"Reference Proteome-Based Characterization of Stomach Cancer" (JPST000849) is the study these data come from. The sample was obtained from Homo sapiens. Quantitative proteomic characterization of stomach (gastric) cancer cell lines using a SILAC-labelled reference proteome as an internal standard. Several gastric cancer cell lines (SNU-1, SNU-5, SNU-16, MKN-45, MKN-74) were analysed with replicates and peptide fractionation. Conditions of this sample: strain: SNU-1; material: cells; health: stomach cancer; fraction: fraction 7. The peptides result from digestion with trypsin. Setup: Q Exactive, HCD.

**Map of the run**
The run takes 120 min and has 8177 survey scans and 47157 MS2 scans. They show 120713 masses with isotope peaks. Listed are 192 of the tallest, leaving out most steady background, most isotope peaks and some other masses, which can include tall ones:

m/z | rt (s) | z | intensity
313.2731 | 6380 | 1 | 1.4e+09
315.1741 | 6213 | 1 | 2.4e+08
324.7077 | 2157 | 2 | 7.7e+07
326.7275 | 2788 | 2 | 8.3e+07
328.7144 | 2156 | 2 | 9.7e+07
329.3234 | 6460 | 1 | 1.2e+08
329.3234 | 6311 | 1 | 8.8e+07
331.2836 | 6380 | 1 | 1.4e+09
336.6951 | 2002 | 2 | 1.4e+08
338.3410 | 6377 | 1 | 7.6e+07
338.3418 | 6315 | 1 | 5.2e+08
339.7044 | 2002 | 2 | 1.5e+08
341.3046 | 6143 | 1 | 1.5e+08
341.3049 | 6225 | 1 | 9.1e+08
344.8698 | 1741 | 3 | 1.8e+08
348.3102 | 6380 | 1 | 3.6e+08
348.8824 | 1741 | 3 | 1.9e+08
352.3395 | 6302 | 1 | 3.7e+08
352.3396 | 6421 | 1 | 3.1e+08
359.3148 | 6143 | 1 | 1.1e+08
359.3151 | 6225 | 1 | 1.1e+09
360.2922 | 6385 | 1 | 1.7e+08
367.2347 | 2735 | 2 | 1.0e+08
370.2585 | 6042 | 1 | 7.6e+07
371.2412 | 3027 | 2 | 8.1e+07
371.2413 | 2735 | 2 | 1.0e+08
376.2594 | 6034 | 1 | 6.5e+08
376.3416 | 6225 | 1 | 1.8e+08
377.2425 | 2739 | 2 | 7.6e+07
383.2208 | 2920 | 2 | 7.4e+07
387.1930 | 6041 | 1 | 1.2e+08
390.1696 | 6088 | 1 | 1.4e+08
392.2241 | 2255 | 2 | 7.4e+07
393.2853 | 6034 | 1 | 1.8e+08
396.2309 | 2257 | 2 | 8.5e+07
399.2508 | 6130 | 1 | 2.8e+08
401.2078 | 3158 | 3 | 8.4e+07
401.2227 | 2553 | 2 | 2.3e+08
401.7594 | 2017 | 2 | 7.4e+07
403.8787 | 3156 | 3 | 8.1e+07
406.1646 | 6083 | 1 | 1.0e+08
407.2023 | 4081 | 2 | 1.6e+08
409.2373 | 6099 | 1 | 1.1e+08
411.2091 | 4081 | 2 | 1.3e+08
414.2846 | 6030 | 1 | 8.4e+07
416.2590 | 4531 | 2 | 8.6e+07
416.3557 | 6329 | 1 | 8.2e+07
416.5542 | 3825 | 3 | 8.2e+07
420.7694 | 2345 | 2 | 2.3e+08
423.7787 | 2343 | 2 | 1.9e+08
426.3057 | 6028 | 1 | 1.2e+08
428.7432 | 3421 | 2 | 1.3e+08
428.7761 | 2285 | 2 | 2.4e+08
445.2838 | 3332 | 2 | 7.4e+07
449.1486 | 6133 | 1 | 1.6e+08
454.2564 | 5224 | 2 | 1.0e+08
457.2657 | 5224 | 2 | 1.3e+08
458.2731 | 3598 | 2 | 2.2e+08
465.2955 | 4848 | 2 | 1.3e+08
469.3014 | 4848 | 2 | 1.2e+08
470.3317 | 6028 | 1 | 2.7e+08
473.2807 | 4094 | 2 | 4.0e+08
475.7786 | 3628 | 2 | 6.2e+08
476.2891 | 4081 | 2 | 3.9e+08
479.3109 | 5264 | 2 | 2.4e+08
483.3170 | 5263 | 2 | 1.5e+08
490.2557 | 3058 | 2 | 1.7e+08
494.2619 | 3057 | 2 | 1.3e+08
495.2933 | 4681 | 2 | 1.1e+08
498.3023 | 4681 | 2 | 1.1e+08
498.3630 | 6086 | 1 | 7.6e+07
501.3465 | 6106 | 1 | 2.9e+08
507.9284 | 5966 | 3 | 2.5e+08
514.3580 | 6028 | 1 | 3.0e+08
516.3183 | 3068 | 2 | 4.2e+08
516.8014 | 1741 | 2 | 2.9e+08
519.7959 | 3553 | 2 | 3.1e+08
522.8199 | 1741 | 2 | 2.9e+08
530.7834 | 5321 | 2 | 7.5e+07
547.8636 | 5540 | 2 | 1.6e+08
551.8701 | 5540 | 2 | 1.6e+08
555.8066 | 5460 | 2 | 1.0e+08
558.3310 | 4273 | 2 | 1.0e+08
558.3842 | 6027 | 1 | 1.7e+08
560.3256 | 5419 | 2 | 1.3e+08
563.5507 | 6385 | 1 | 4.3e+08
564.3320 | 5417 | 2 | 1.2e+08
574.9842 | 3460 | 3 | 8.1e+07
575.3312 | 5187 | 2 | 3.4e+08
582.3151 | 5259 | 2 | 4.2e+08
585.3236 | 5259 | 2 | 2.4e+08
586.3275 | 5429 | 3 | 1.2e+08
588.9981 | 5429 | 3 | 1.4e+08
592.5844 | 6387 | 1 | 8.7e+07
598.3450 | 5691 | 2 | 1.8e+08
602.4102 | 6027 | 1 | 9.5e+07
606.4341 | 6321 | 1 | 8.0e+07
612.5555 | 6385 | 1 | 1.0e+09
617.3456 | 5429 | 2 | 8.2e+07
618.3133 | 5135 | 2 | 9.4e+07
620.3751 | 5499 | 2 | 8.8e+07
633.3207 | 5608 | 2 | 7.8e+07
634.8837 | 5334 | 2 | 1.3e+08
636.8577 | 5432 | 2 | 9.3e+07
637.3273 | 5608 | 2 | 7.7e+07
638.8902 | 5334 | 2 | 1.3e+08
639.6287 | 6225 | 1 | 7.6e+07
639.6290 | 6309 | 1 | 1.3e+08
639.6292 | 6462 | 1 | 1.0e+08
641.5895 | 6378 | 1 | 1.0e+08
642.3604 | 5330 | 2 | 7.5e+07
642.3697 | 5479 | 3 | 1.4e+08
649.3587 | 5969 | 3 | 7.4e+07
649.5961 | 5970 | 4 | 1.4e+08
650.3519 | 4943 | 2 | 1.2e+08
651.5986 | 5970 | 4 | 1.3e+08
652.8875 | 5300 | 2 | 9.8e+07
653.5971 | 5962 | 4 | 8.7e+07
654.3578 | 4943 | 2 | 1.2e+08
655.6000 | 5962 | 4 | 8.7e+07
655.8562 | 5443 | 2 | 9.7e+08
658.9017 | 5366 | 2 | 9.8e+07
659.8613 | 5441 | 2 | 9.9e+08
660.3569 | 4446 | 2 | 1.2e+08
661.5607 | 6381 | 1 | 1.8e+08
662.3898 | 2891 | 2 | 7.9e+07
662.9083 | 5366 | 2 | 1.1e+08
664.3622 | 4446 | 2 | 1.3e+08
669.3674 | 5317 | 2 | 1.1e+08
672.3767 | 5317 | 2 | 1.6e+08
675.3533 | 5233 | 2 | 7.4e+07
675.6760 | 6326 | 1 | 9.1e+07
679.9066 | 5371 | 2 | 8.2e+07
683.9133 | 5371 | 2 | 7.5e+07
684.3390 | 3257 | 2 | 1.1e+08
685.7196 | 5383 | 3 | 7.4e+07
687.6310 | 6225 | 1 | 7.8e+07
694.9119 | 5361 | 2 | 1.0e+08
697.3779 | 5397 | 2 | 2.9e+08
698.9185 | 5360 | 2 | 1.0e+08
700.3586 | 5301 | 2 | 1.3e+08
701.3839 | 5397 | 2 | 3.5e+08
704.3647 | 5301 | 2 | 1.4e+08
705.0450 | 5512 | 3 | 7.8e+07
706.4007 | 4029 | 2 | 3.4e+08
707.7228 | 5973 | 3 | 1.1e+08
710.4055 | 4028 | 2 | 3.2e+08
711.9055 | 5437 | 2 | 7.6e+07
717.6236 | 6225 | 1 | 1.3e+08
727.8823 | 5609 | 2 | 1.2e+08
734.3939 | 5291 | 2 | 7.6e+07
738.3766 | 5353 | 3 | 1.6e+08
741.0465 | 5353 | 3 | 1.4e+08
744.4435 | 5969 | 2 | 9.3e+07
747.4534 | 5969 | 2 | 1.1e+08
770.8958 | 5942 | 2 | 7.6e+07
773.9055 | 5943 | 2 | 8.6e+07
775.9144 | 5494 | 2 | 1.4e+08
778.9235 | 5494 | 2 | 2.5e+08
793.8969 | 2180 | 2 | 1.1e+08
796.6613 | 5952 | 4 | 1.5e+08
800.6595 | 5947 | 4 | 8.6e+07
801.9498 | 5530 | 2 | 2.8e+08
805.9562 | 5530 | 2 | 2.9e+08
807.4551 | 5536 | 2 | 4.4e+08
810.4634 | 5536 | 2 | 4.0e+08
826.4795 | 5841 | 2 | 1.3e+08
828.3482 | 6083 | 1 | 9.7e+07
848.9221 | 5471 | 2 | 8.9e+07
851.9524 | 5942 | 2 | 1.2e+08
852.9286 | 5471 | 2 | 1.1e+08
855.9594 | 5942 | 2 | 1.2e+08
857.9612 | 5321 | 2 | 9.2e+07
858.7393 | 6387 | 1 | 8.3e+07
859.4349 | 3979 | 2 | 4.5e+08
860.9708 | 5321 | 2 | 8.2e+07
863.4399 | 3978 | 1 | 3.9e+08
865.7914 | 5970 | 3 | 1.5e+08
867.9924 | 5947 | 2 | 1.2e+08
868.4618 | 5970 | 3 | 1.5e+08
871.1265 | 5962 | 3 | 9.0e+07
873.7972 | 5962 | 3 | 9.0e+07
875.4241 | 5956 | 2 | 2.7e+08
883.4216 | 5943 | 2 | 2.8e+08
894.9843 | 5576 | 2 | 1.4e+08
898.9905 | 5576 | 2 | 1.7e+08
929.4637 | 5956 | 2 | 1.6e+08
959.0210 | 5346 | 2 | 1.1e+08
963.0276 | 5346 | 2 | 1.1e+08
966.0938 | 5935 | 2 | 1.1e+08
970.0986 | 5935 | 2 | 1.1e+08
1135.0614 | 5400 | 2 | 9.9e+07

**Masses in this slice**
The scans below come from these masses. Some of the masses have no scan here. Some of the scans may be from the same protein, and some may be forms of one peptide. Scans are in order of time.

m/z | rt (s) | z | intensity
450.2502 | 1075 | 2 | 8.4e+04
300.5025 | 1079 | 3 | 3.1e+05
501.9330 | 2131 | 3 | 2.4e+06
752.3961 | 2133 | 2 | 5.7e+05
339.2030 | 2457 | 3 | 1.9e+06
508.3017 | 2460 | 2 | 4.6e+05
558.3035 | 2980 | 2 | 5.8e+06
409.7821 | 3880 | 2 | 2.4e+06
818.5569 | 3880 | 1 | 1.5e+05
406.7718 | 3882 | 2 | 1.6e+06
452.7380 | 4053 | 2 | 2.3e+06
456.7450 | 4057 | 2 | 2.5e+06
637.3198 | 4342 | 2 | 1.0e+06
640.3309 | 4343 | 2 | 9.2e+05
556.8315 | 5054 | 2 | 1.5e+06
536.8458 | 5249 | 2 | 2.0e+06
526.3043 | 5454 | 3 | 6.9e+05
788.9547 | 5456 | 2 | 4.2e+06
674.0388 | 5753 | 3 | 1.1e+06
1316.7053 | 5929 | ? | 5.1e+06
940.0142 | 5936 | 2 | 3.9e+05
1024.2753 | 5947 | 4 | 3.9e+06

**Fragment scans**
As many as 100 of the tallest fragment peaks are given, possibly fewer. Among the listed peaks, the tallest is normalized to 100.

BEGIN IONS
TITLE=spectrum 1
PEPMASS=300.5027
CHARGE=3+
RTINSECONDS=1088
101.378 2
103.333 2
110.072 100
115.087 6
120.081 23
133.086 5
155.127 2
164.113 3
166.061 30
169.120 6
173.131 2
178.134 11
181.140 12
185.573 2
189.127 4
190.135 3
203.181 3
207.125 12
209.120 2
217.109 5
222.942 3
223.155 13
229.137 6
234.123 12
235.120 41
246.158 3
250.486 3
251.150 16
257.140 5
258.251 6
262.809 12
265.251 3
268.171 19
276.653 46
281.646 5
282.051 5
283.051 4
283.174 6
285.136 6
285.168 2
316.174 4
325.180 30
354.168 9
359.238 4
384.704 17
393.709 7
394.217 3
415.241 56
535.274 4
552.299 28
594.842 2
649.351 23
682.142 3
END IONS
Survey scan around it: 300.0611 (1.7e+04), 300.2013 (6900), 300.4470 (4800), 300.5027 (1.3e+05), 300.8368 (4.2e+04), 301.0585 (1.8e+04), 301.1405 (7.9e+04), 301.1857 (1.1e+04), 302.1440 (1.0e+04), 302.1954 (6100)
Peak assignments: [(181.140, "y1"), (268.171, "y2"), (415.241, "y3"), (552.299, "y4"), (276.653, "y4++"), (649.351, "y5"), (325.180, "y5++"), (393.709, "y6++"), (262.809, "y6+++"), (251.150, "b2"), (164.113, "y1-NH3"), (535.274, "y4-NH3"), (316.174, "y5-H2O++"), (384.704, "y6-H2O++"), (223.155, "a2"), (207.125, "HP-CO internal"), (235.120, "HP internal"), (257.140, "HF-CO internal"), (285.136, "HF internal"), (110.072, "imm(H)"), (120.081, "imm(F)")]
Possible identities:
- LHPHFSR(+6) (0.99)

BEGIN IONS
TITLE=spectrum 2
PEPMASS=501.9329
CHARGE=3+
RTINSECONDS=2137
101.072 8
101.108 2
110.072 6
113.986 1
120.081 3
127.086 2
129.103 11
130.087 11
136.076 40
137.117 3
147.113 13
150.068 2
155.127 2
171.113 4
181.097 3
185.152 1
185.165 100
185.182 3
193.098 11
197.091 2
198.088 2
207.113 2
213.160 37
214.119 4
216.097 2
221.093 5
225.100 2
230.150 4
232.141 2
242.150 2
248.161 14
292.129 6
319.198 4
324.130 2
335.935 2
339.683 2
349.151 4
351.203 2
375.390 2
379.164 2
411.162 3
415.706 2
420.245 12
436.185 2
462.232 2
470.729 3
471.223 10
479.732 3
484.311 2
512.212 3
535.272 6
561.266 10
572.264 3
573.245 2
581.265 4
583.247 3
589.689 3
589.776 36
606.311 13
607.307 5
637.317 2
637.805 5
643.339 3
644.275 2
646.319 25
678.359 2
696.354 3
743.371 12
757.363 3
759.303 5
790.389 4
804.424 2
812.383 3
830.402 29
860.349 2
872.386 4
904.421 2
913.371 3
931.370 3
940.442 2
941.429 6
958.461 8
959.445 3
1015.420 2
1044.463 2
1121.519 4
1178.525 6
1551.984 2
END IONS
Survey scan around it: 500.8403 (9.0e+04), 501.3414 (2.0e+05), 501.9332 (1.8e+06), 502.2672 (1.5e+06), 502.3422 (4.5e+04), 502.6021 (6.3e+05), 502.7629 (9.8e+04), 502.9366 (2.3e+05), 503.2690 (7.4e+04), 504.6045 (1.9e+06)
Peak assignments: [(147.113, "y1"), (248.161, "y2"), (319.198, "y3"), (420.245, "y4"), (535.272, "y5"), (606.311, "y6"), (743.371, "y7"), (830.402, "y8"), (415.706, "y8++"), (958.461, "y9"), (479.732, "y9++"), (1121.519, "y10"), (561.266, "y10++"), (589.776, "y11++"), (646.319, "y12++"), (213.160, "b2"), (129.103, "y1-H2O"), (130.087, "y1-NH3"), (230.150, "y2-H2O"), (940.442, "y9-H2O"), (941.429, "y9-NH3"), (470.729, "y9-H2O++"), (471.223, "y9-NH3++"), (581.265, "y11-NH3++"), (637.317, "y12-H2O++"), (637.805, "y12-NH3++"), (185.165, "a2"), (171.113, "IG internal"), (193.098, "GY-CO internal"), (198.088, "QS-H2O internal"), (216.097, "QS internal"), (221.093, "GY internal"), (225.100, "SH internal"), (292.129, "YQ internal"), (324.130, "HAD internal"), (349.151, "GYQ internal"), (379.164, "YQS internal"), (411.162, "SHAD internal"), (436.185, "GYQS internal"), (101.072, "imm(Q)"), (101.108, "imm(K)"), (110.072, "imm(H)"), (136.076, "imm(Y)")]
Possible identities:
- IVIGYQSHADTATK (0.99)

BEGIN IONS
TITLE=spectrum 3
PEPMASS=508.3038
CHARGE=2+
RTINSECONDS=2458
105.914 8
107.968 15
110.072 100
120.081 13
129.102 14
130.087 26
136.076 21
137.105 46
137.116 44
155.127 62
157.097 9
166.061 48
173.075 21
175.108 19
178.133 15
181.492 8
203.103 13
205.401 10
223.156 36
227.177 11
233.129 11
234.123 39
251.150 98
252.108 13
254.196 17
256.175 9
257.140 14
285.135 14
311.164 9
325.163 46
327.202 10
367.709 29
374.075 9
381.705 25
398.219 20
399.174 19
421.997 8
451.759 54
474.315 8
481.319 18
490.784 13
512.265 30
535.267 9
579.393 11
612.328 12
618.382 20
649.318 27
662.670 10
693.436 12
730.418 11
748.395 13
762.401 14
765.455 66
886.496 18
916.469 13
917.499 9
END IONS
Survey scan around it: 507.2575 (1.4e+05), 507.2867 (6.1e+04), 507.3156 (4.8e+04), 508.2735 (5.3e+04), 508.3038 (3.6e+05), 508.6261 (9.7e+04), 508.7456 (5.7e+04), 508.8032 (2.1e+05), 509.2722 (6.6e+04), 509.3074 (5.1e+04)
Peak assignments: [(155.127, "y1"), (254.196, "y2"), (481.319, "y4"), (618.382, "y5"), (765.455, "y6"), (451.759, "y7++"), (251.150, "b2"), (398.219, "b3"), (649.318, "b5"), (325.163, "b5++"), (762.401, "b6"), (381.705, "b6++"), (137.116, "y1-H2O"), (223.156, "a2"), (252.108, "HN internal"), (257.140, "HF-CO internal"), (285.135, "HF internal"), (327.202, "NLV internal"), (399.174, "FHN internal"), (512.265, "FHNL internal"), (110.072, "imm(H)"), (120.081, "imm(F)")]
Possible identities:
- LHFHNLVK(+8) (0.90)

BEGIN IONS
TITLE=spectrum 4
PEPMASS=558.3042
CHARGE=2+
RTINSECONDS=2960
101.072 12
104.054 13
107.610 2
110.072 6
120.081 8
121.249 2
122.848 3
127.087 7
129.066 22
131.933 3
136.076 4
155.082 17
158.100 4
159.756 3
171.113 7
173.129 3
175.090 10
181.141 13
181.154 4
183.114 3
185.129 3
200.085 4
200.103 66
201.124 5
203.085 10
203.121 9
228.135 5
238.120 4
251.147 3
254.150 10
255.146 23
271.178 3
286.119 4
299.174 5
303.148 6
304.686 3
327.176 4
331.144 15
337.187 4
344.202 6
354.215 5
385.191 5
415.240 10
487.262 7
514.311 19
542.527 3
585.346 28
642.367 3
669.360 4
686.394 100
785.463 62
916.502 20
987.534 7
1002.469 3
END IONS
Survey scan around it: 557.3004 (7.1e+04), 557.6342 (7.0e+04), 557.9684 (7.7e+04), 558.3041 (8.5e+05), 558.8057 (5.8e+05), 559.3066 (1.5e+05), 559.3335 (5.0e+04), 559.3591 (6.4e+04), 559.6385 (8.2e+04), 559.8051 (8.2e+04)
Peak assignments: [(181.141, "y1"), (344.202, "y2"), (415.240, "y3"), (514.311, "y4"), (585.346, "y5"), (686.394, "y6"), (785.463, "y7"), (916.502, "y8"), (987.534, "y9"), (129.066, "b2"), (200.103, "b3"), (331.144, "b4"), (327.176, "y2-NH3"), (101.072, "a2"), (303.148, "a4"), (171.113, "AV internal"), (173.129, "VT-CO internal"), (175.090, "AM-CO internal"), (183.114, "VT-H2O internal"), (201.124, "VT internal"), (203.085, "AM internal"), (104.054, "imm(M)"), (136.076, "imm(Y)")]
Possible identities:
- GAAMVTAVAYR(+6) (0.99)

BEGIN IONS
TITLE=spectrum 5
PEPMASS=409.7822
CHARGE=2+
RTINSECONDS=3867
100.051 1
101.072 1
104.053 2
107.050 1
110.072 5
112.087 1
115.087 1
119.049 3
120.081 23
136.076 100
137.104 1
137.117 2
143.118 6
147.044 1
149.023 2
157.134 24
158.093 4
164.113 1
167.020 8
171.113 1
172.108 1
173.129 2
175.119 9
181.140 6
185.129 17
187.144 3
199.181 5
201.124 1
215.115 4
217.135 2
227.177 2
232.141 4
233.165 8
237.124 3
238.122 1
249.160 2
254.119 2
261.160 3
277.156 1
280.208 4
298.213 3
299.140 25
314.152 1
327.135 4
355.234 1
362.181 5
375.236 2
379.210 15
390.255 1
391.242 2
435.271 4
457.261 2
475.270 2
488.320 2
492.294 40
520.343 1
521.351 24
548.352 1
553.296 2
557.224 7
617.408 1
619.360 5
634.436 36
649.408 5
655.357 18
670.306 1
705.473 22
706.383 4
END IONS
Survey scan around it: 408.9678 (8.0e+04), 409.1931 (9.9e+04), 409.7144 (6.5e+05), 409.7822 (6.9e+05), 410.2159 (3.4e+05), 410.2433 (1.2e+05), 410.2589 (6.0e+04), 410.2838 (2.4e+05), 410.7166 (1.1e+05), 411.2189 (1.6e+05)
Peak assignments: [(181.140, "y1"), (280.208, "y2"), (521.351, "y4"), (634.436, "y5"), (705.473, "y6"), (185.129, "b2"), (298.213, "b3"), (164.113, "y1-NH3"), (390.255, "y3-H2O"), (391.242, "y3-NH3"), (617.408, "y5-NH3"), (157.134, "a2"), (355.234, "LLQ internal"), (101.072, "imm(Q)")]
Possible identities:
- LALLQVR(+6) (0.99)

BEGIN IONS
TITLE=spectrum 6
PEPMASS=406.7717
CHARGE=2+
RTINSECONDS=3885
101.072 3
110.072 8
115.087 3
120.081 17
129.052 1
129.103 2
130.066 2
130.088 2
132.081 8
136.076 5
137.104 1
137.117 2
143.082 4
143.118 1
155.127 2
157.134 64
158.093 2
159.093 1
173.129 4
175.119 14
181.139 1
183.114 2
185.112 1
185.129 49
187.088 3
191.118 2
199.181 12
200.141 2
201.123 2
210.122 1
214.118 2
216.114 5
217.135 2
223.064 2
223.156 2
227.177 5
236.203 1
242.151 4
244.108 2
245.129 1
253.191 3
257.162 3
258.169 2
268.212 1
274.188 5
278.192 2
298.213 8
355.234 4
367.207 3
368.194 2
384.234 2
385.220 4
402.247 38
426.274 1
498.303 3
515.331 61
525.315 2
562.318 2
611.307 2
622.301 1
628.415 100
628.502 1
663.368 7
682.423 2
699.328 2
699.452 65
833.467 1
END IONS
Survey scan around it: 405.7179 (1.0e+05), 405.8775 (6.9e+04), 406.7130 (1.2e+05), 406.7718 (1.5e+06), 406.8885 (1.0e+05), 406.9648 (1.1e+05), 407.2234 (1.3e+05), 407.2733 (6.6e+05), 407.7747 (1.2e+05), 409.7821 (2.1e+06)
Against scan 5, the neutral mass is about 6.02 Da lighter. The peaks in common include that scan's b2 and b3. Moved by the same mass: that scan's y1 to 175.119, y2 to 274.188, y4 to 515.331, y5 to 628.415, y6 to 699.452.
Peak assignments: [(175.119, "y1"), (274.188, "y2"), (402.247, "y3"), (515.331, "y4"), (258.169, "y4++"), (628.415, "y5"), (699.452, "y6"), (185.129, "b2"), (298.213, "b3"), (158.093, "y1-NH3"), (257.162, "y2-NH3"), (384.234, "y3-H2O"), (385.220, "y3-NH3"), (498.303, "y4-NH3"), (682.423, "y6-NH3"), (157.134, "a2"), (199.181, "LL-CO internal"), (227.177, "LL internal"), (242.151, "LQ internal"), (355.234, "LLQ internal"), (426.274, "ALLQ internal"), (101.072, "imm(Q)")]
Possible identities:
- LALLQVR (0.99)

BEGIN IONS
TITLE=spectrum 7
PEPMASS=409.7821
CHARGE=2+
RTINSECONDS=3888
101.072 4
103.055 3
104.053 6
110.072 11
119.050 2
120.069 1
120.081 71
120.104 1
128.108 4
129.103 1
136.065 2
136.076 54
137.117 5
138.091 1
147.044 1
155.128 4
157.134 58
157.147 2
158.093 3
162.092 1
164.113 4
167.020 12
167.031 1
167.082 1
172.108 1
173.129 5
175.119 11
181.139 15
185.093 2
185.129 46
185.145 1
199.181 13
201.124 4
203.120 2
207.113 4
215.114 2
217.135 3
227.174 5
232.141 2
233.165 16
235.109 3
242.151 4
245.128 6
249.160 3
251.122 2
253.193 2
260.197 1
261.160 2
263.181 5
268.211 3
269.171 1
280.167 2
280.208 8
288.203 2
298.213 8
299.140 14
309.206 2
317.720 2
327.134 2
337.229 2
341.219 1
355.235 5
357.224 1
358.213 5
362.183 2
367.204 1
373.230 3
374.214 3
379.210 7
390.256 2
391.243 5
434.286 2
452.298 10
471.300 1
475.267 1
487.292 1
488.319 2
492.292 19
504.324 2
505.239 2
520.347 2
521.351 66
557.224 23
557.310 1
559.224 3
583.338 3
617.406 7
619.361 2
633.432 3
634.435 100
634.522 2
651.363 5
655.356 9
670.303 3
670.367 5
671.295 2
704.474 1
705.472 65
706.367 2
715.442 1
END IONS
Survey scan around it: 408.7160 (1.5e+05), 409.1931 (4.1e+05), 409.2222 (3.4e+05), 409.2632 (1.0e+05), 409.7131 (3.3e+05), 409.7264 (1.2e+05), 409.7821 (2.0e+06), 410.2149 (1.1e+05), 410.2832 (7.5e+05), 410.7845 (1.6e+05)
The same precursor as scan 5 and at about the same time. Shared peaks include scan 5's b2, b3, y1, y2, y4, y5 and y6.
Peak assignments: [(181.139, "y1"), (280.208, "y2"), (521.351, "y4"), (634.435, "y5"), (317.720, "y5++"), (705.472, "y6"), (185.129, "b2"), (298.213, "b3"), (164.113, "y1-NH3"), (263.181, "y2-NH3"), (390.256, "y3-H2O"), (391.243, "y3-NH3"), (504.324, "y4-NH3"), (617.406, "y5-NH3"), (309.206, "y5-NH3++"), (157.134, "a2"), (199.181, "LL-CO internal"), (227.174, "LL internal"), (242.151, "LQ internal"), (341.219, "LQV internal"), (355.235, "LLQ internal"), (101.072, "imm(Q)")]
Possible identities:
- LALLQVR(+6) (0.98)

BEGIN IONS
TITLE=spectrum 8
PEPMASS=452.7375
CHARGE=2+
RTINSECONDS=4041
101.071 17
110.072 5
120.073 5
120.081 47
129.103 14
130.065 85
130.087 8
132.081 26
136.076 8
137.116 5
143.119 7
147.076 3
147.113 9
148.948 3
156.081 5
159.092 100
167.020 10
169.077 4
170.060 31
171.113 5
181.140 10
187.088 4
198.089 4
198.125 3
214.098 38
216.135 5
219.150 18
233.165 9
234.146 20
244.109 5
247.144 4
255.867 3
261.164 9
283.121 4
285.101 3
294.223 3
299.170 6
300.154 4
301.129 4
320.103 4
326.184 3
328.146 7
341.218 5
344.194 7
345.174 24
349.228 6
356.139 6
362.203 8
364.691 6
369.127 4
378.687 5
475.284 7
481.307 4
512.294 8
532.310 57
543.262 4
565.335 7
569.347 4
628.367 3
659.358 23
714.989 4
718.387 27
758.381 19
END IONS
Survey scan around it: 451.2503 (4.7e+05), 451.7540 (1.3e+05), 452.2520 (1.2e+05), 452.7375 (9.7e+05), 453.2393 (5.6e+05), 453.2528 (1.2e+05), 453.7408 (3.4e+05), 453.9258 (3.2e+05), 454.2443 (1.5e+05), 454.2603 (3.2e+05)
Peak assignments: [(147.113, "y1"), (234.146, "y2"), (362.203, "y3"), (475.284, "y4"), (532.310, "y5"), (718.387, "y6"), (543.262, "b4"), (129.103, "y1-H2O"), (130.087, "y1-NH3"), (216.135, "y2-H2O"), (344.194, "y3-H2O"), (345.174, "a2"), (299.170, "GLQ internal"), (101.071, "imm(Q)"), (159.092, "imm(W)")]
Possible identities:
- WWGLQSK (0.99)

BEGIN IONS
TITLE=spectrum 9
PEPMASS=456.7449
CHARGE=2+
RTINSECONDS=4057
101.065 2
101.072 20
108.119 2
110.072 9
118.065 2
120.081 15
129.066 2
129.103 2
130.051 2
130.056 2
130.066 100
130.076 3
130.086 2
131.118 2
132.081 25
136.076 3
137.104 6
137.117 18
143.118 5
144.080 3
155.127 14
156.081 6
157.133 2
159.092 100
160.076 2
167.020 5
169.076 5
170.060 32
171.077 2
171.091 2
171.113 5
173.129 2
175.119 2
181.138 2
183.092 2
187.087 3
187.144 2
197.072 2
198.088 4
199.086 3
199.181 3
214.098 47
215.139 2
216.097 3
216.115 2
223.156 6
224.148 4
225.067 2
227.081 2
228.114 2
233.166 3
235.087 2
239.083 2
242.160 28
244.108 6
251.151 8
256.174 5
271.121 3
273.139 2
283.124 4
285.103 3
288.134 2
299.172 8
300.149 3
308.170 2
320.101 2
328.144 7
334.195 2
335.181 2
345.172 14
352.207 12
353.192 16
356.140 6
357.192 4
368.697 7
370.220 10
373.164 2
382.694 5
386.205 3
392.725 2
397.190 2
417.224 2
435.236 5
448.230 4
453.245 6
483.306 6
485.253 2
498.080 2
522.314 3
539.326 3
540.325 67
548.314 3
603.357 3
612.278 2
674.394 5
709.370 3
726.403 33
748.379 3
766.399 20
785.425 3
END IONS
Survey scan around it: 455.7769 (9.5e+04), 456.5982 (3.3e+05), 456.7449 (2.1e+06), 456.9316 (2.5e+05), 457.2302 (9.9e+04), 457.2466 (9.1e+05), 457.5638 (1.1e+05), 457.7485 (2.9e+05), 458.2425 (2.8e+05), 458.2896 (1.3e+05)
Relative to scan 8, this peptide measures about 8.01 Da heavier. Shifted by that mass: that scan's y1 to 155.127, y2 to 242.160, y3 to 370.220, y4 to 483.306, y5 to 540.325.
Peak assignments: [(155.127, "y1"), (242.160, "y2"), (370.220, "y3"), (483.306, "y4"), (540.325, "y5"), (726.403, "y6"), (373.164, "b2"), (137.117, "y1-H2O"), (224.148, "y2-H2O"), (352.207, "y3-H2O"), (353.192, "y3-NH3"), (522.314, "y5-H2O"), (709.370, "y6-NH3"), (345.172, "a2"), (448.230, "prec-NH3++"), (299.172, "GLQ internal"), (357.192, "WGL internal"), (386.205, "GLQS internal"), (485.253, "WGLQ internal"), (101.072, "imm(Q)"), (159.092, "imm(W)")]
Possible identities:
- WWGLQSK(+8) (0.99)

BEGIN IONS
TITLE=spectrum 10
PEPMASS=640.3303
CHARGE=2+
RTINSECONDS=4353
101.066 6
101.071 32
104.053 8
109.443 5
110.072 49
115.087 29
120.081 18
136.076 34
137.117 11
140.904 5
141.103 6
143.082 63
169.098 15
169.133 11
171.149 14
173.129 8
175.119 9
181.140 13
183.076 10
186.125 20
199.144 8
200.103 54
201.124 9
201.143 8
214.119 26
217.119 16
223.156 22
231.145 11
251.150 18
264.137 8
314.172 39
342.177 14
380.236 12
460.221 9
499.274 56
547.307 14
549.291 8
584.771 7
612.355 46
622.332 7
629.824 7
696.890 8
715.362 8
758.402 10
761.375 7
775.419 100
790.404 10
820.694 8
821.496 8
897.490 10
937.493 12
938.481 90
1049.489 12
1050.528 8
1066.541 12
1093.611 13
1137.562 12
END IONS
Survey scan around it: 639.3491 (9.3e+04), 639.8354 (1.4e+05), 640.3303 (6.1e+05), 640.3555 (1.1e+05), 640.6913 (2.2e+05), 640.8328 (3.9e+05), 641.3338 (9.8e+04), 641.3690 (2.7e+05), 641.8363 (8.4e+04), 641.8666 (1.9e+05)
Peak assignments: [(181.140, "y1"), (499.274, "y4"), (612.355, "y5"), (775.419, "y6"), (938.481, "y7"), (1066.541, "y8"), (143.082, "b2"), (214.119, "b3"), (342.177, "b4"), (115.087, "a2"), (186.125, "a3"), (200.103, "AQ internal"), (101.071, "imm(Q)"), (120.081, "imm(F)"), (136.076, "imm(Y)")]
Possible identities:
- AAAQYYLGNFR(+6) (0.99)

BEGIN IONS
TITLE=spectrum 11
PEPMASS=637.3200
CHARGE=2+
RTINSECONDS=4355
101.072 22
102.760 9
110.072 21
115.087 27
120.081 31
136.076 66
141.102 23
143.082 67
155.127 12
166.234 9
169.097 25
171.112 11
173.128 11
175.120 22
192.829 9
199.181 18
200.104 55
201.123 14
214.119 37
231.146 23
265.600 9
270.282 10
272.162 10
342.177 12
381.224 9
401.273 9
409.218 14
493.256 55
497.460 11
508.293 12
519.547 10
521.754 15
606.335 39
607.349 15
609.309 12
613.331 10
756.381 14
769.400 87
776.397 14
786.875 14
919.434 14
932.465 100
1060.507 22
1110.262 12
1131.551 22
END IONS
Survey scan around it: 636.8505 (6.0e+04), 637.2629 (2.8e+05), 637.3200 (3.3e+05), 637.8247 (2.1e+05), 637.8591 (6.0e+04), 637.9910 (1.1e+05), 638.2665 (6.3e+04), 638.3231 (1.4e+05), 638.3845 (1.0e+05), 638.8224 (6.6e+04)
Compared with scan 10, the neutral mass is about 6.02 Da lighter. The peaks in common include scan 10's b2, b3 and b4. Moved by the same mass: scan 10's y1 to 175.120, y4 to 493.256, y5 to 606.335, y6 to 769.400, y7 to 932.465.
Peak assignments: [(175.120, "y1"), (493.256, "y4"), (606.335, "y5"), (769.400, "y6"), (932.465, "y7"), (1060.507, "y8"), (1131.551, "y9"), (143.082, "b2"), (214.119, "b3"), (342.177, "b4"), (115.087, "a2"), (171.112, "LG internal"), (200.104, "AQ internal"), (101.072, "imm(Q)"), (120.081, "imm(F)"), (136.076, "imm(Y)")]
Possible identities:
- AAAQYYLGNFR (0.99)

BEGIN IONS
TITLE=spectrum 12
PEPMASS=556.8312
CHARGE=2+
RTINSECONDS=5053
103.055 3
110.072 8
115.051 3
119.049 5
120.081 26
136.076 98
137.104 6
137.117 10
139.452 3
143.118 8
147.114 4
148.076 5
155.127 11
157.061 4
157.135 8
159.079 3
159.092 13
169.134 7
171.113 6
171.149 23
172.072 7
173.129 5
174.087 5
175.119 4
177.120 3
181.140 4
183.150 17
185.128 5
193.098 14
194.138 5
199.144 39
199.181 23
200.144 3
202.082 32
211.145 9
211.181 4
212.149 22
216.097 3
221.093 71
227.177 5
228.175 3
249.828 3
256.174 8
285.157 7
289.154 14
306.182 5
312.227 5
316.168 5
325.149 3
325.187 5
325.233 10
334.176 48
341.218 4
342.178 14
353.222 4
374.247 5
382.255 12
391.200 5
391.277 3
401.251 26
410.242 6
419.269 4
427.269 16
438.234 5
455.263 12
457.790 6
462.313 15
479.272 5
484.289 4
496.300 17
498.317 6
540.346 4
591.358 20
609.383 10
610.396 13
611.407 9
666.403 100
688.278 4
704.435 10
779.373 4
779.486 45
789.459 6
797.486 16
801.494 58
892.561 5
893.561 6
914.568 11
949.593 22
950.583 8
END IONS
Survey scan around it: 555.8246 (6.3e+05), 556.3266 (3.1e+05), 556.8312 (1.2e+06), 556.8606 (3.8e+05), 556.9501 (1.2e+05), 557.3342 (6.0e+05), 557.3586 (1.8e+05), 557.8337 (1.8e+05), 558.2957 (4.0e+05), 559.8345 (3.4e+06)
Peak assignments: [(155.127, "y1"), (212.149, "y2"), (325.233, "y3"), (382.255, "y4"), (496.300, "y5"), (609.383, "y6"), (666.403, "y7"), (779.486, "y8"), (949.593, "y10"), (221.093, "b2"), (334.176, "b3"), (137.117, "y1-H2O"), (194.138, "y2-H2O"), (479.272, "y5-NH3"), (316.168, "b3-H2O"), (193.098, "a2"), (306.182, "a3"), (143.118, "GL-CO internal"), (171.113, "GL internal"), (172.072, "NG internal"), (199.181, "LI-CO internal"), (227.177, "LI internal"), (285.157, "GLN internal"), (341.218, "GLIG internal"), (342.178, "GLNG internal"), (136.076, "imm(Y)")]
Possible identities:
- YGLIGLNGIGK(+8) (0.99)

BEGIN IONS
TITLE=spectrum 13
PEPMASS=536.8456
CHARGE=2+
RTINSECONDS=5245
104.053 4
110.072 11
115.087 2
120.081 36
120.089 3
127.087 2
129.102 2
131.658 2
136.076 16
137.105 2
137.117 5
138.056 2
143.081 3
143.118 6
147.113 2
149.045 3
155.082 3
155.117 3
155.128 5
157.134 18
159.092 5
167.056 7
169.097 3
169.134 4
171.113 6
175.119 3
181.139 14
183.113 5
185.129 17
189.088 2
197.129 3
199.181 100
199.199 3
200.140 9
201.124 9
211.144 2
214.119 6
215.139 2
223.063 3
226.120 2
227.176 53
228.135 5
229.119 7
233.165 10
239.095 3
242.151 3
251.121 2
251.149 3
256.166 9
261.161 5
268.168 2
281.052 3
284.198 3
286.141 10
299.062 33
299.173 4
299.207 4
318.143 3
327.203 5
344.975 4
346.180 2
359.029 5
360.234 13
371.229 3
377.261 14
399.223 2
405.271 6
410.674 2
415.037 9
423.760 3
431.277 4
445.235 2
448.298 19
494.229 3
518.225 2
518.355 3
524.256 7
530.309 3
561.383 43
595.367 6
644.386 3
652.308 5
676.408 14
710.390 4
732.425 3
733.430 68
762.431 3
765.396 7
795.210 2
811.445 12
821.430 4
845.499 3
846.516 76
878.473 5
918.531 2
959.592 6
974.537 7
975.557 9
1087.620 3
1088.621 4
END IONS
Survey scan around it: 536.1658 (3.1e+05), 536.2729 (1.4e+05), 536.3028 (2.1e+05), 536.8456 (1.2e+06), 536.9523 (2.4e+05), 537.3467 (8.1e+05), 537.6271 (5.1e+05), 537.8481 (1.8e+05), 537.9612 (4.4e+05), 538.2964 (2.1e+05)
Peak assignments: [(181.139, "y1"), (377.261, "y3"), (448.298, "y4"), (561.383, "y5"), (676.408, "y6"), (733.430, "y7"), (846.516, "y8"), (423.760, "y8++"), (959.592, "y9"), (227.176, "b2"), (360.234, "y3-NH3"), (199.181, "a2"), (143.118, "LG-CO internal"), (157.134, "LA-CO internal"), (169.097, "AP internal"), (169.134, "PV-CO internal"), (171.113, "LG internal"), (185.129, "LA internal"), (197.129, "PV internal"), (201.124, "DL-CO internal"), (229.119, "DL internal"), (268.168, "APV internal"), (284.198, "LLG internal"), (286.141, "LGD internal"), (399.223, "LLGD internal")]
Possible identities:
- LLLGDLAPVR(+6) (0.99)

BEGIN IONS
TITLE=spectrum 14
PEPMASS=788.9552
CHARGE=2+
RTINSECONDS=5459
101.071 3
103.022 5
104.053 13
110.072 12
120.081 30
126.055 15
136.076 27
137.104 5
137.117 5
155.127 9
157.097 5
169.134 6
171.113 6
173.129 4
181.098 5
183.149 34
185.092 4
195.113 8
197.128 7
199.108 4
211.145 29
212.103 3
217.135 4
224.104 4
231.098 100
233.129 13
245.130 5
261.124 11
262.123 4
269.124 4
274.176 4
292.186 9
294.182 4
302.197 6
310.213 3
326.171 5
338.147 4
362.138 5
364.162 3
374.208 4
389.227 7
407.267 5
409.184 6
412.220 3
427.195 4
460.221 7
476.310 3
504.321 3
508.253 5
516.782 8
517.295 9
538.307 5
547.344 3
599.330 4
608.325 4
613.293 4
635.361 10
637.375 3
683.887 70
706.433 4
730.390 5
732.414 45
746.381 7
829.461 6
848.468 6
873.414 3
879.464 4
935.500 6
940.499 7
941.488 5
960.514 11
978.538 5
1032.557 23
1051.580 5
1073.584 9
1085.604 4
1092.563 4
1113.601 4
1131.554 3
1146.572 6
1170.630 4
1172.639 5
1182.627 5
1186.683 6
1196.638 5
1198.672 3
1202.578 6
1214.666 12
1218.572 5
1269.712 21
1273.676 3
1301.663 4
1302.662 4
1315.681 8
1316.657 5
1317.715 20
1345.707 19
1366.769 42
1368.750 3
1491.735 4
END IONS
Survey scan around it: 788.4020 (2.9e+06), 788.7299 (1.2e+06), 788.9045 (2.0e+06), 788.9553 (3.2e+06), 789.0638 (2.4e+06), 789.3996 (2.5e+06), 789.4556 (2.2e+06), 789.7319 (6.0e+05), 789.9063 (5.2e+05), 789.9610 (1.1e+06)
Peak assignments: [(155.127, "y1"), (302.197, "y2"), (389.227, "y3"), (730.390, "y6"), (829.461, "y7"), (960.514, "y8"), (1073.584, "y9"), (1269.712, "y11"), (635.361, "y11++"), (1366.769, "y12"), (683.887, "y12++"), (732.414, "y13++"), (211.145, "b2"), (504.321, "b5"), (137.117, "y1-H2O"), (183.149, "a2"), (294.182, "PPV internal"), (310.213, "PVI internal"), (407.267, "PPVI internal"), (538.307, "PPVIM internal"), (637.375, "PPVIMV internal"), (101.071, "imm(Q)"), (104.053, "imm(M)"), (120.081, "imm(F)")]
Possible identities:
- IPPPVIMVQNVSFK(+8) (0.99)

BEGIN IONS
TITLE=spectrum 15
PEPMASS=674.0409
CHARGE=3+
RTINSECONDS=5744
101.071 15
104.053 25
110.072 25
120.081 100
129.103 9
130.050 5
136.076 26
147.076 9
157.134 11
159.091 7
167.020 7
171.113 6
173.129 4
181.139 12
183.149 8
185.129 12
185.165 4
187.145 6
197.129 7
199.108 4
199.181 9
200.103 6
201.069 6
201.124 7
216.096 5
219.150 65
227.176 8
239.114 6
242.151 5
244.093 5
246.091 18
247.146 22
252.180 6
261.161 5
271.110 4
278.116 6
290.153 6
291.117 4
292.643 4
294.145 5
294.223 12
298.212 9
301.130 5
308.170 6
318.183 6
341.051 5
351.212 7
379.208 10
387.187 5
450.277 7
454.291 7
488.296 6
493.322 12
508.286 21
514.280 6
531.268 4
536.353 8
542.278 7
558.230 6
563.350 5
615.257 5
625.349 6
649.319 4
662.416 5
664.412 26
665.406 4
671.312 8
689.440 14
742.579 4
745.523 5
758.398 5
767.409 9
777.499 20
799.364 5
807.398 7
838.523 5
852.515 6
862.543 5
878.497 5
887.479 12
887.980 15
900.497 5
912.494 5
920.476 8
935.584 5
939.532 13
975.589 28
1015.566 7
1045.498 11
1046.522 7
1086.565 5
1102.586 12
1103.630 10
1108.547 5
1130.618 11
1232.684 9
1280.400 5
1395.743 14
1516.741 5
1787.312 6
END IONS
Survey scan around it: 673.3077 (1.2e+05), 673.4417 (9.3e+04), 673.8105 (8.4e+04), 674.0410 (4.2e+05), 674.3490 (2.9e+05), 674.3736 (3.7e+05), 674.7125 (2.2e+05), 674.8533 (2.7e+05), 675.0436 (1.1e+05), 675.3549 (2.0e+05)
Peak assignments: [(181.139, "y1"), (294.223, "y2"), (536.353, "y4"), (664.412, "y5"), (777.499, "y6"), (975.589, "y8"), (1103.630, "y9"), (1232.684, "y10"), (1395.743, "y11"), (887.479, "y15++"), (247.146, "b2"), (318.183, "b3"), (488.296, "b5"), (625.349, "b6"), (1045.498, "b9"), (920.476, "b16++"), (758.398, "y12-NH3++"), (219.150, "a2"), (171.113, "VA internal"), (199.108, "PT internal"), (242.151, "IQ internal"), (301.130, "HY internal"), (308.170, "AVH internal"), (379.208, "AAVH internal"), (558.230, "HYEQ internal"), (101.071, "imm(Q)"), (110.072, "imm(H)"), (120.081, "imm(F)"), (136.076, "imm(Y)"), (887.980, "y15++ isotope")]
Possible identities:
- FVAAVHYEQPTIQIELR(+6) (0.99)

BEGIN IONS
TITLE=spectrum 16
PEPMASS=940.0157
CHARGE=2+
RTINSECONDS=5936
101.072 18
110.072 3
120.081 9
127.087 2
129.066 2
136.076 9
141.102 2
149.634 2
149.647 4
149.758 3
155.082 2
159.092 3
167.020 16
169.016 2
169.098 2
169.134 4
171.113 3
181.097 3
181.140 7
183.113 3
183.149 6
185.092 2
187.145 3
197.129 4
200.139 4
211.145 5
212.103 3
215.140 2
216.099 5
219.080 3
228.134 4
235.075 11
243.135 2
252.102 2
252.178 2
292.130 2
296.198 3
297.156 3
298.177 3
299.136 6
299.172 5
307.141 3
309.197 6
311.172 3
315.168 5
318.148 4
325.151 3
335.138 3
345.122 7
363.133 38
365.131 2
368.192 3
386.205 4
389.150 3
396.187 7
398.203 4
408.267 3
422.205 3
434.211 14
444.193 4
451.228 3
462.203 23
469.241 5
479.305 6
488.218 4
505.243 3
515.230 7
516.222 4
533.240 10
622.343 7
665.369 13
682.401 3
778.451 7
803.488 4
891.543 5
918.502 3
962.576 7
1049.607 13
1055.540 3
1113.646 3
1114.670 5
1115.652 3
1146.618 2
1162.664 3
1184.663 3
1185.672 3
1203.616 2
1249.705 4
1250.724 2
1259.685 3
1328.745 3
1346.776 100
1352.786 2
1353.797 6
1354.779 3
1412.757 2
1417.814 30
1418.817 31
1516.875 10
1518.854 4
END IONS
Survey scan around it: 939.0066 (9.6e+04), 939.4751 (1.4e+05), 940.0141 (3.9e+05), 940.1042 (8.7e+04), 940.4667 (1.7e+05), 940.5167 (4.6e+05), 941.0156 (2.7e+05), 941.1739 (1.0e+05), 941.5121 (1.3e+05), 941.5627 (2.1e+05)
Peak assignments: [(181.140, "y1"), (252.178, "y2"), (309.197, "y3"), (408.267, "y4"), (479.305, "y5"), (665.369, "y7"), (778.451, "y8"), (891.543, "y9"), (962.576, "y10"), (1049.607, "y11"), (1346.776, "y14"), (1417.814, "y15"), (1516.875, "y16"), (235.075, "b2"), (363.133, "b3"), (462.203, "b4"), (533.240, "b5"), (299.136, "b3-CH4SO"), (345.122, "b3-H2O"), (398.203, "b4-CH4SO"), (444.193, "b4-H2O"), (469.241, "b5-CH4SO"), (515.230, "b5-H2O"), (335.138, "a3"), (434.211, "a4"), (505.243, "a5"), (129.066, "GA internal"), (141.102, "AP-CO internal"), (169.098, "AP internal"), (171.113, "VA internal"), (185.092, "PS internal"), (200.139, "QV-CO internal"), (216.099, "SQ internal"), (228.134, "QV internal"), (297.156, "SQV-H2O internal"), (298.177, "PSL internal"), (299.172, "QVA internal"), (315.168, "SQV internal"), (386.205, "SQVA internal"), (101.072, "imm(Q)"), (1418.817, "y15 isotope")]
Possible identities:
- M(ox)SQVAPSLSALIGEAVGAR(+6) (0.90)

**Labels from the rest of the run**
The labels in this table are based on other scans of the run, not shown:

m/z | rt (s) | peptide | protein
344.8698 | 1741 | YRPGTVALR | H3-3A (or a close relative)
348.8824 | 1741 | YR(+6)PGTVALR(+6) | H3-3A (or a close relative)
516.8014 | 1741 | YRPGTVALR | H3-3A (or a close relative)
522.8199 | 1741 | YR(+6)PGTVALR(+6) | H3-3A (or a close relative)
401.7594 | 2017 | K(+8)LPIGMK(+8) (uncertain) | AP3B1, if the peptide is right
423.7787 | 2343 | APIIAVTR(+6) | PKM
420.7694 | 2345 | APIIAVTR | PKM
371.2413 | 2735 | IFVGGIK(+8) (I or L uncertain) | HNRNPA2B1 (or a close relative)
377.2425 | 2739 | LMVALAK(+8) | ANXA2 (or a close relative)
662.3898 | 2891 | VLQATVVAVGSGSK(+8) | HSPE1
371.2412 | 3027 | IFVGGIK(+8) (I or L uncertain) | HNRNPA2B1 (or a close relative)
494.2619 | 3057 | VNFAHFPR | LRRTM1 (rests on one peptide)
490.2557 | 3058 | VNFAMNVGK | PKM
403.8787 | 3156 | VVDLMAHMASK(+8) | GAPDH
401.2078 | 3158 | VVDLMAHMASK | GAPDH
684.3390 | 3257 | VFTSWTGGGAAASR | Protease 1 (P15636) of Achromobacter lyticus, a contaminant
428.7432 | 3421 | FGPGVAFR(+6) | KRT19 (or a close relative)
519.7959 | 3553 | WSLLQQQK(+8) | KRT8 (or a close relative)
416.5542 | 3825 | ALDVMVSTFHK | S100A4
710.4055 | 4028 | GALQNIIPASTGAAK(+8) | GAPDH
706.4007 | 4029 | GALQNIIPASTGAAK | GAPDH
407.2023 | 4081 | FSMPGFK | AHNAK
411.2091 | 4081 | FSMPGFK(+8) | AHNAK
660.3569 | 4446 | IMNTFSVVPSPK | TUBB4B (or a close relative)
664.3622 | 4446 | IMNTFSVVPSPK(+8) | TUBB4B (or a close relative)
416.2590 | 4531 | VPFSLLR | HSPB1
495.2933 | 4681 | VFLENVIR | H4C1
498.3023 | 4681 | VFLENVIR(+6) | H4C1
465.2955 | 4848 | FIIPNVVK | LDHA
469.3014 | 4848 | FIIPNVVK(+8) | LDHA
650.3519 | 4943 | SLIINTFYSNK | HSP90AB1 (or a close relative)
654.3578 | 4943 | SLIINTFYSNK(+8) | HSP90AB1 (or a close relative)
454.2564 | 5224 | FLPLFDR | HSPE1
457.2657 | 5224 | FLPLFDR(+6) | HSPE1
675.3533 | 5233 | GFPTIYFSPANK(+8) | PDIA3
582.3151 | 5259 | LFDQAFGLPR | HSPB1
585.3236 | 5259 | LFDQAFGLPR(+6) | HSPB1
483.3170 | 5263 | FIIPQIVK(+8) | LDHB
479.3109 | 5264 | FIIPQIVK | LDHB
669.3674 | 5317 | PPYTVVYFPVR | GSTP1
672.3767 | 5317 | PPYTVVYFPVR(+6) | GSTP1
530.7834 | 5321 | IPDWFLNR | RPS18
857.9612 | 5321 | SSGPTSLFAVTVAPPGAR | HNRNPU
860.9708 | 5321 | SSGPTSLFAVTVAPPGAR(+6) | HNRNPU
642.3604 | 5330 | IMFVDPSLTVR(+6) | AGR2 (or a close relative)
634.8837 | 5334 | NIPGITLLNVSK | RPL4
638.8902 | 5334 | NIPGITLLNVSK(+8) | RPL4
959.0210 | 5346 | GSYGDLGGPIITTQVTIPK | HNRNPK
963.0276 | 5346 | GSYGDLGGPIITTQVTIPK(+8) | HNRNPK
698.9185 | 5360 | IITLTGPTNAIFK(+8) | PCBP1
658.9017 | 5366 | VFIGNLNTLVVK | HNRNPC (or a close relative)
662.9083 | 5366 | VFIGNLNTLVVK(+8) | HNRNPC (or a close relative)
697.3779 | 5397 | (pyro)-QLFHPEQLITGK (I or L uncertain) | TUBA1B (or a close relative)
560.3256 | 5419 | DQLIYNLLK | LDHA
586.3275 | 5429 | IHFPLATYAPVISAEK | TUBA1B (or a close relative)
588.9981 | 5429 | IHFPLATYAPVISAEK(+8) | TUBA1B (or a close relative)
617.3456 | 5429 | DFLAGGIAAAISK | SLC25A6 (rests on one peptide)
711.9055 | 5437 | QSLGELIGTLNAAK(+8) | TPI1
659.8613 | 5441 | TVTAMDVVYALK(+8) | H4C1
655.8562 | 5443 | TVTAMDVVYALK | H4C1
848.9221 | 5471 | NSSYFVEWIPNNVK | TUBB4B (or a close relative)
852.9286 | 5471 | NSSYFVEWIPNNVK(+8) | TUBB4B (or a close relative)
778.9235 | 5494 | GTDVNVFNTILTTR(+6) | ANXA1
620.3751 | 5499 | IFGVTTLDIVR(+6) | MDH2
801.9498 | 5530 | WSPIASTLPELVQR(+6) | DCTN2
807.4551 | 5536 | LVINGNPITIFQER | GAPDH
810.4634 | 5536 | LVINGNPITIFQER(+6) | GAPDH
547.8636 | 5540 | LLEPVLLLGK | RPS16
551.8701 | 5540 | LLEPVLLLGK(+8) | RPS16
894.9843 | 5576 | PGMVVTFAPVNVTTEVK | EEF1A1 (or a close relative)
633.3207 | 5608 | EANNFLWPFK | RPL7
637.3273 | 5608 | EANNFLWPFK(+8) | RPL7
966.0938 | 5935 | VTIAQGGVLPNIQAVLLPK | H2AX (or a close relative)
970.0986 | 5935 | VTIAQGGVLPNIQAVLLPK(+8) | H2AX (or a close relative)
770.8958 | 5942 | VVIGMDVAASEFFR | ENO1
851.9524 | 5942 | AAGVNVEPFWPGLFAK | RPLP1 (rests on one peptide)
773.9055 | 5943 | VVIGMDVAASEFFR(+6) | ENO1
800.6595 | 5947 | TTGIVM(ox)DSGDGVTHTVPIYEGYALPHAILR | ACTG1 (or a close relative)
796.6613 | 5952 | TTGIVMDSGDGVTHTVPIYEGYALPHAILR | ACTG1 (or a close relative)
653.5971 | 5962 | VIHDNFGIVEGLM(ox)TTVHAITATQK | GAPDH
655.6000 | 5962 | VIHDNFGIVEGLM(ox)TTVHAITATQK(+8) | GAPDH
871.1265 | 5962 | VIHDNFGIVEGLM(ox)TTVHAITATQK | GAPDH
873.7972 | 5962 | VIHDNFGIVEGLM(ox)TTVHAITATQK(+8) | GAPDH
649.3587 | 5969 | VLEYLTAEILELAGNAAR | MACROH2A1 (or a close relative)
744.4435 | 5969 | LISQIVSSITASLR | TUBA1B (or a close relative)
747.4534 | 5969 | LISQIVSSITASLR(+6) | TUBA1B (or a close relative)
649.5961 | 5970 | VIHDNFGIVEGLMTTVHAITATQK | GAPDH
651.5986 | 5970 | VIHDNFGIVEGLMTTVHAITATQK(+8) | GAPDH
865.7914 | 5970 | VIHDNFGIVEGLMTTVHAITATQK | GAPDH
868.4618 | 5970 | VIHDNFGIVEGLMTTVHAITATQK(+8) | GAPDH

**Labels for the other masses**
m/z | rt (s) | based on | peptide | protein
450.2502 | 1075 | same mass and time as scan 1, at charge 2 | LHPHFSR(+6) | HK1 (or a close relative)
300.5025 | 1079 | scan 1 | LHPHFSR(+6) | HK1 (or a close relative)
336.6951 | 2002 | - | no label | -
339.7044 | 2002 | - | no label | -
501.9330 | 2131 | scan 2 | IVIGYQSHADTATK | EIF4E
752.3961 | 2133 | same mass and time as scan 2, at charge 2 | IVIGYQSHADTATK | EIF4E
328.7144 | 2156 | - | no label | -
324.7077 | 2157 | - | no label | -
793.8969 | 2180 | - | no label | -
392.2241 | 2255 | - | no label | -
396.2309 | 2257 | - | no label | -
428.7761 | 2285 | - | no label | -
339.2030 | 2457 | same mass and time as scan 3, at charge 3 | LHFHNLVK(+8) | NOP56
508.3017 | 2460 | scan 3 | LHFHNLVK(+8) | NOP56
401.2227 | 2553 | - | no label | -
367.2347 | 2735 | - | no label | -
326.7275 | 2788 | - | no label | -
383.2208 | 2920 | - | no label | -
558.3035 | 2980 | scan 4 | GAAMVTAVAYR(+6) | HK1 (or a close relative)
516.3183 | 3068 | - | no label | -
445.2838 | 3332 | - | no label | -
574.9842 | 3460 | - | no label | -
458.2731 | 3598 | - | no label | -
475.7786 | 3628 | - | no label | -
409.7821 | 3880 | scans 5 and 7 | LALLQVR(+6) | HK1 (or a close relative)
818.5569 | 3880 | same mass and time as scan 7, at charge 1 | LALLQVR(+6) | HK1 (or a close relative)
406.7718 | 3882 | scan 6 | LALLQVR | HK1 (or a close relative)
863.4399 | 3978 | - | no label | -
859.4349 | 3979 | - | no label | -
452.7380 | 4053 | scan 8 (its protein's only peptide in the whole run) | WWGLQSK | PITPNB (rests on one peptide)
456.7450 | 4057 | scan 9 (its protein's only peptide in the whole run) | WWGLQSK(+8) | PITPNB (rests on one peptide)
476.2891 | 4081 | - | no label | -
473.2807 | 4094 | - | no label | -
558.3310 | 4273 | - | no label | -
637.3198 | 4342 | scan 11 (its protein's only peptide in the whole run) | AAAQYYLGNFR | TTC4 (rests on one peptide)
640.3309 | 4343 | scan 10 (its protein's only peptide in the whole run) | AAAQYYLGNFR(+6) | TTC4 (rests on one peptide)
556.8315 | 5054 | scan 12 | YGLIGLNGIGK(+8) | ABCF2
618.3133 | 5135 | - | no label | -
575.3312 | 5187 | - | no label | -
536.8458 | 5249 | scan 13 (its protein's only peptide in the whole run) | LLLGDLAPVR(+6) | ABCF3 (rests on one peptide)
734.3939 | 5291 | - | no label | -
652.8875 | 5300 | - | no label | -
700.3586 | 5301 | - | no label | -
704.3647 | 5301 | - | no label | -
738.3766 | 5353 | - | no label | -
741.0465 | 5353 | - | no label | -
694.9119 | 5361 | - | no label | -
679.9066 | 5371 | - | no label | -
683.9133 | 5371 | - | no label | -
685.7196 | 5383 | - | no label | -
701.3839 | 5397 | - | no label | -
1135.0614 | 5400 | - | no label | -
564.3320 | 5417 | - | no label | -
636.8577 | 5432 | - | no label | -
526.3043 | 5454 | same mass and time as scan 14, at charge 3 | IPPPVIMVQNVSFK(+8) | ABCF2
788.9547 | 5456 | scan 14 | IPPPVIMVQNVSFK(+8) | ABCF2
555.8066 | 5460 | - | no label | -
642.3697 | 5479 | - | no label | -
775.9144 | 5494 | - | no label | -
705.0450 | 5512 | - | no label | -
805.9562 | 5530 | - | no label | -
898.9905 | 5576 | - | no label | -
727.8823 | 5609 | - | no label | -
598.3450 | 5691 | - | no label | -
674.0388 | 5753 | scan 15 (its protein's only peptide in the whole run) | FVAAVHYEQPTIQIELR(+6) | TACSTD2 (rests on one peptide)
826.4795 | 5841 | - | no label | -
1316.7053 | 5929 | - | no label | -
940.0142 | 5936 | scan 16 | M(ox)SQVAPSLSALIGEAVGAR(+6) | NOP56
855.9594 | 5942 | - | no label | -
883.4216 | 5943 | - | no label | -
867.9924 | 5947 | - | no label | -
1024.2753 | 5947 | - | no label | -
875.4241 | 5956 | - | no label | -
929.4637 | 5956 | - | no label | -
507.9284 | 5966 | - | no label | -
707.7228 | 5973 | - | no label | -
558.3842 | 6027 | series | likely an ethoxylated polymer, in a series 44.026 Da apart in neutral mass | -
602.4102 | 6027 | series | likely an ethoxylated polymer, in a series 44.026 Da apart in neutral mass | -
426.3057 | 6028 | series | likely an ethoxylated polymer, in a series 44.026 Da apart in neutral mass | -
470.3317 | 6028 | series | likely an ethoxylated polymer, in a series 44.026 Da apart in neutral mass | -
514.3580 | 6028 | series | likely an ethoxylated polymer, in a series 44.026 Da apart in neutral mass | -
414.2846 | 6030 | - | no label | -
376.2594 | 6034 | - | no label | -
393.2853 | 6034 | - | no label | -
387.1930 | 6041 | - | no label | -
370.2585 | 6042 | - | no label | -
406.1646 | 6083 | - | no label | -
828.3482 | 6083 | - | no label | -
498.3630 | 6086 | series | likely an ethoxylated polymer, in a series 44.026 Da apart in neutral mass | -
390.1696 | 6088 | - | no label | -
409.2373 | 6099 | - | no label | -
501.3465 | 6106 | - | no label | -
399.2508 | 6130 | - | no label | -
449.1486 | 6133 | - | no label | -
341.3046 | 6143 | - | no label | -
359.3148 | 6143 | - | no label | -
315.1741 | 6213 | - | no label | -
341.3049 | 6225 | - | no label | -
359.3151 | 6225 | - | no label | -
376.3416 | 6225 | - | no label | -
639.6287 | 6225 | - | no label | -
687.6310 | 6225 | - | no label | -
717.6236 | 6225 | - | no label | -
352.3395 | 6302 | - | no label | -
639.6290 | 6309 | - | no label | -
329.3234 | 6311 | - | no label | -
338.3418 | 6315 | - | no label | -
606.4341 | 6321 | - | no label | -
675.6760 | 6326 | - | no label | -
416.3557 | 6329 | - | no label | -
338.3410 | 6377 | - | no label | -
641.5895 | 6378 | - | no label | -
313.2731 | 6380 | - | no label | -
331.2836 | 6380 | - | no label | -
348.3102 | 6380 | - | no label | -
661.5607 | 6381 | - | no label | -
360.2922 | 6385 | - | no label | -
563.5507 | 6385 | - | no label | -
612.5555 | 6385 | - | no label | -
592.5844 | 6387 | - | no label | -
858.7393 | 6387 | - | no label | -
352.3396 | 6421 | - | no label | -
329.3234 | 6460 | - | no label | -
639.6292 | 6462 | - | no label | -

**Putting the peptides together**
- Scans 1, 4, 5, 6 and 7: 3 peptides of Hexokinase-1 (HK1, P19367). These scans cover residues 452-462, 795-801 and 867-873 of its 917 residues. Each could also come from a close relative.
- Scans 3 and 16: 2 peptides of Nucleolar protein 56 (NOP56, O00567). These scans cover residues 127-134 and 289-307 of its 594 residues.
- Scans 12 and 14: 2 peptides of ATP-binding cassette sub-family F member 2 (ABCF2, Q9UG63). These scans cover residues 114-124 and 391-404 of its 623 residues.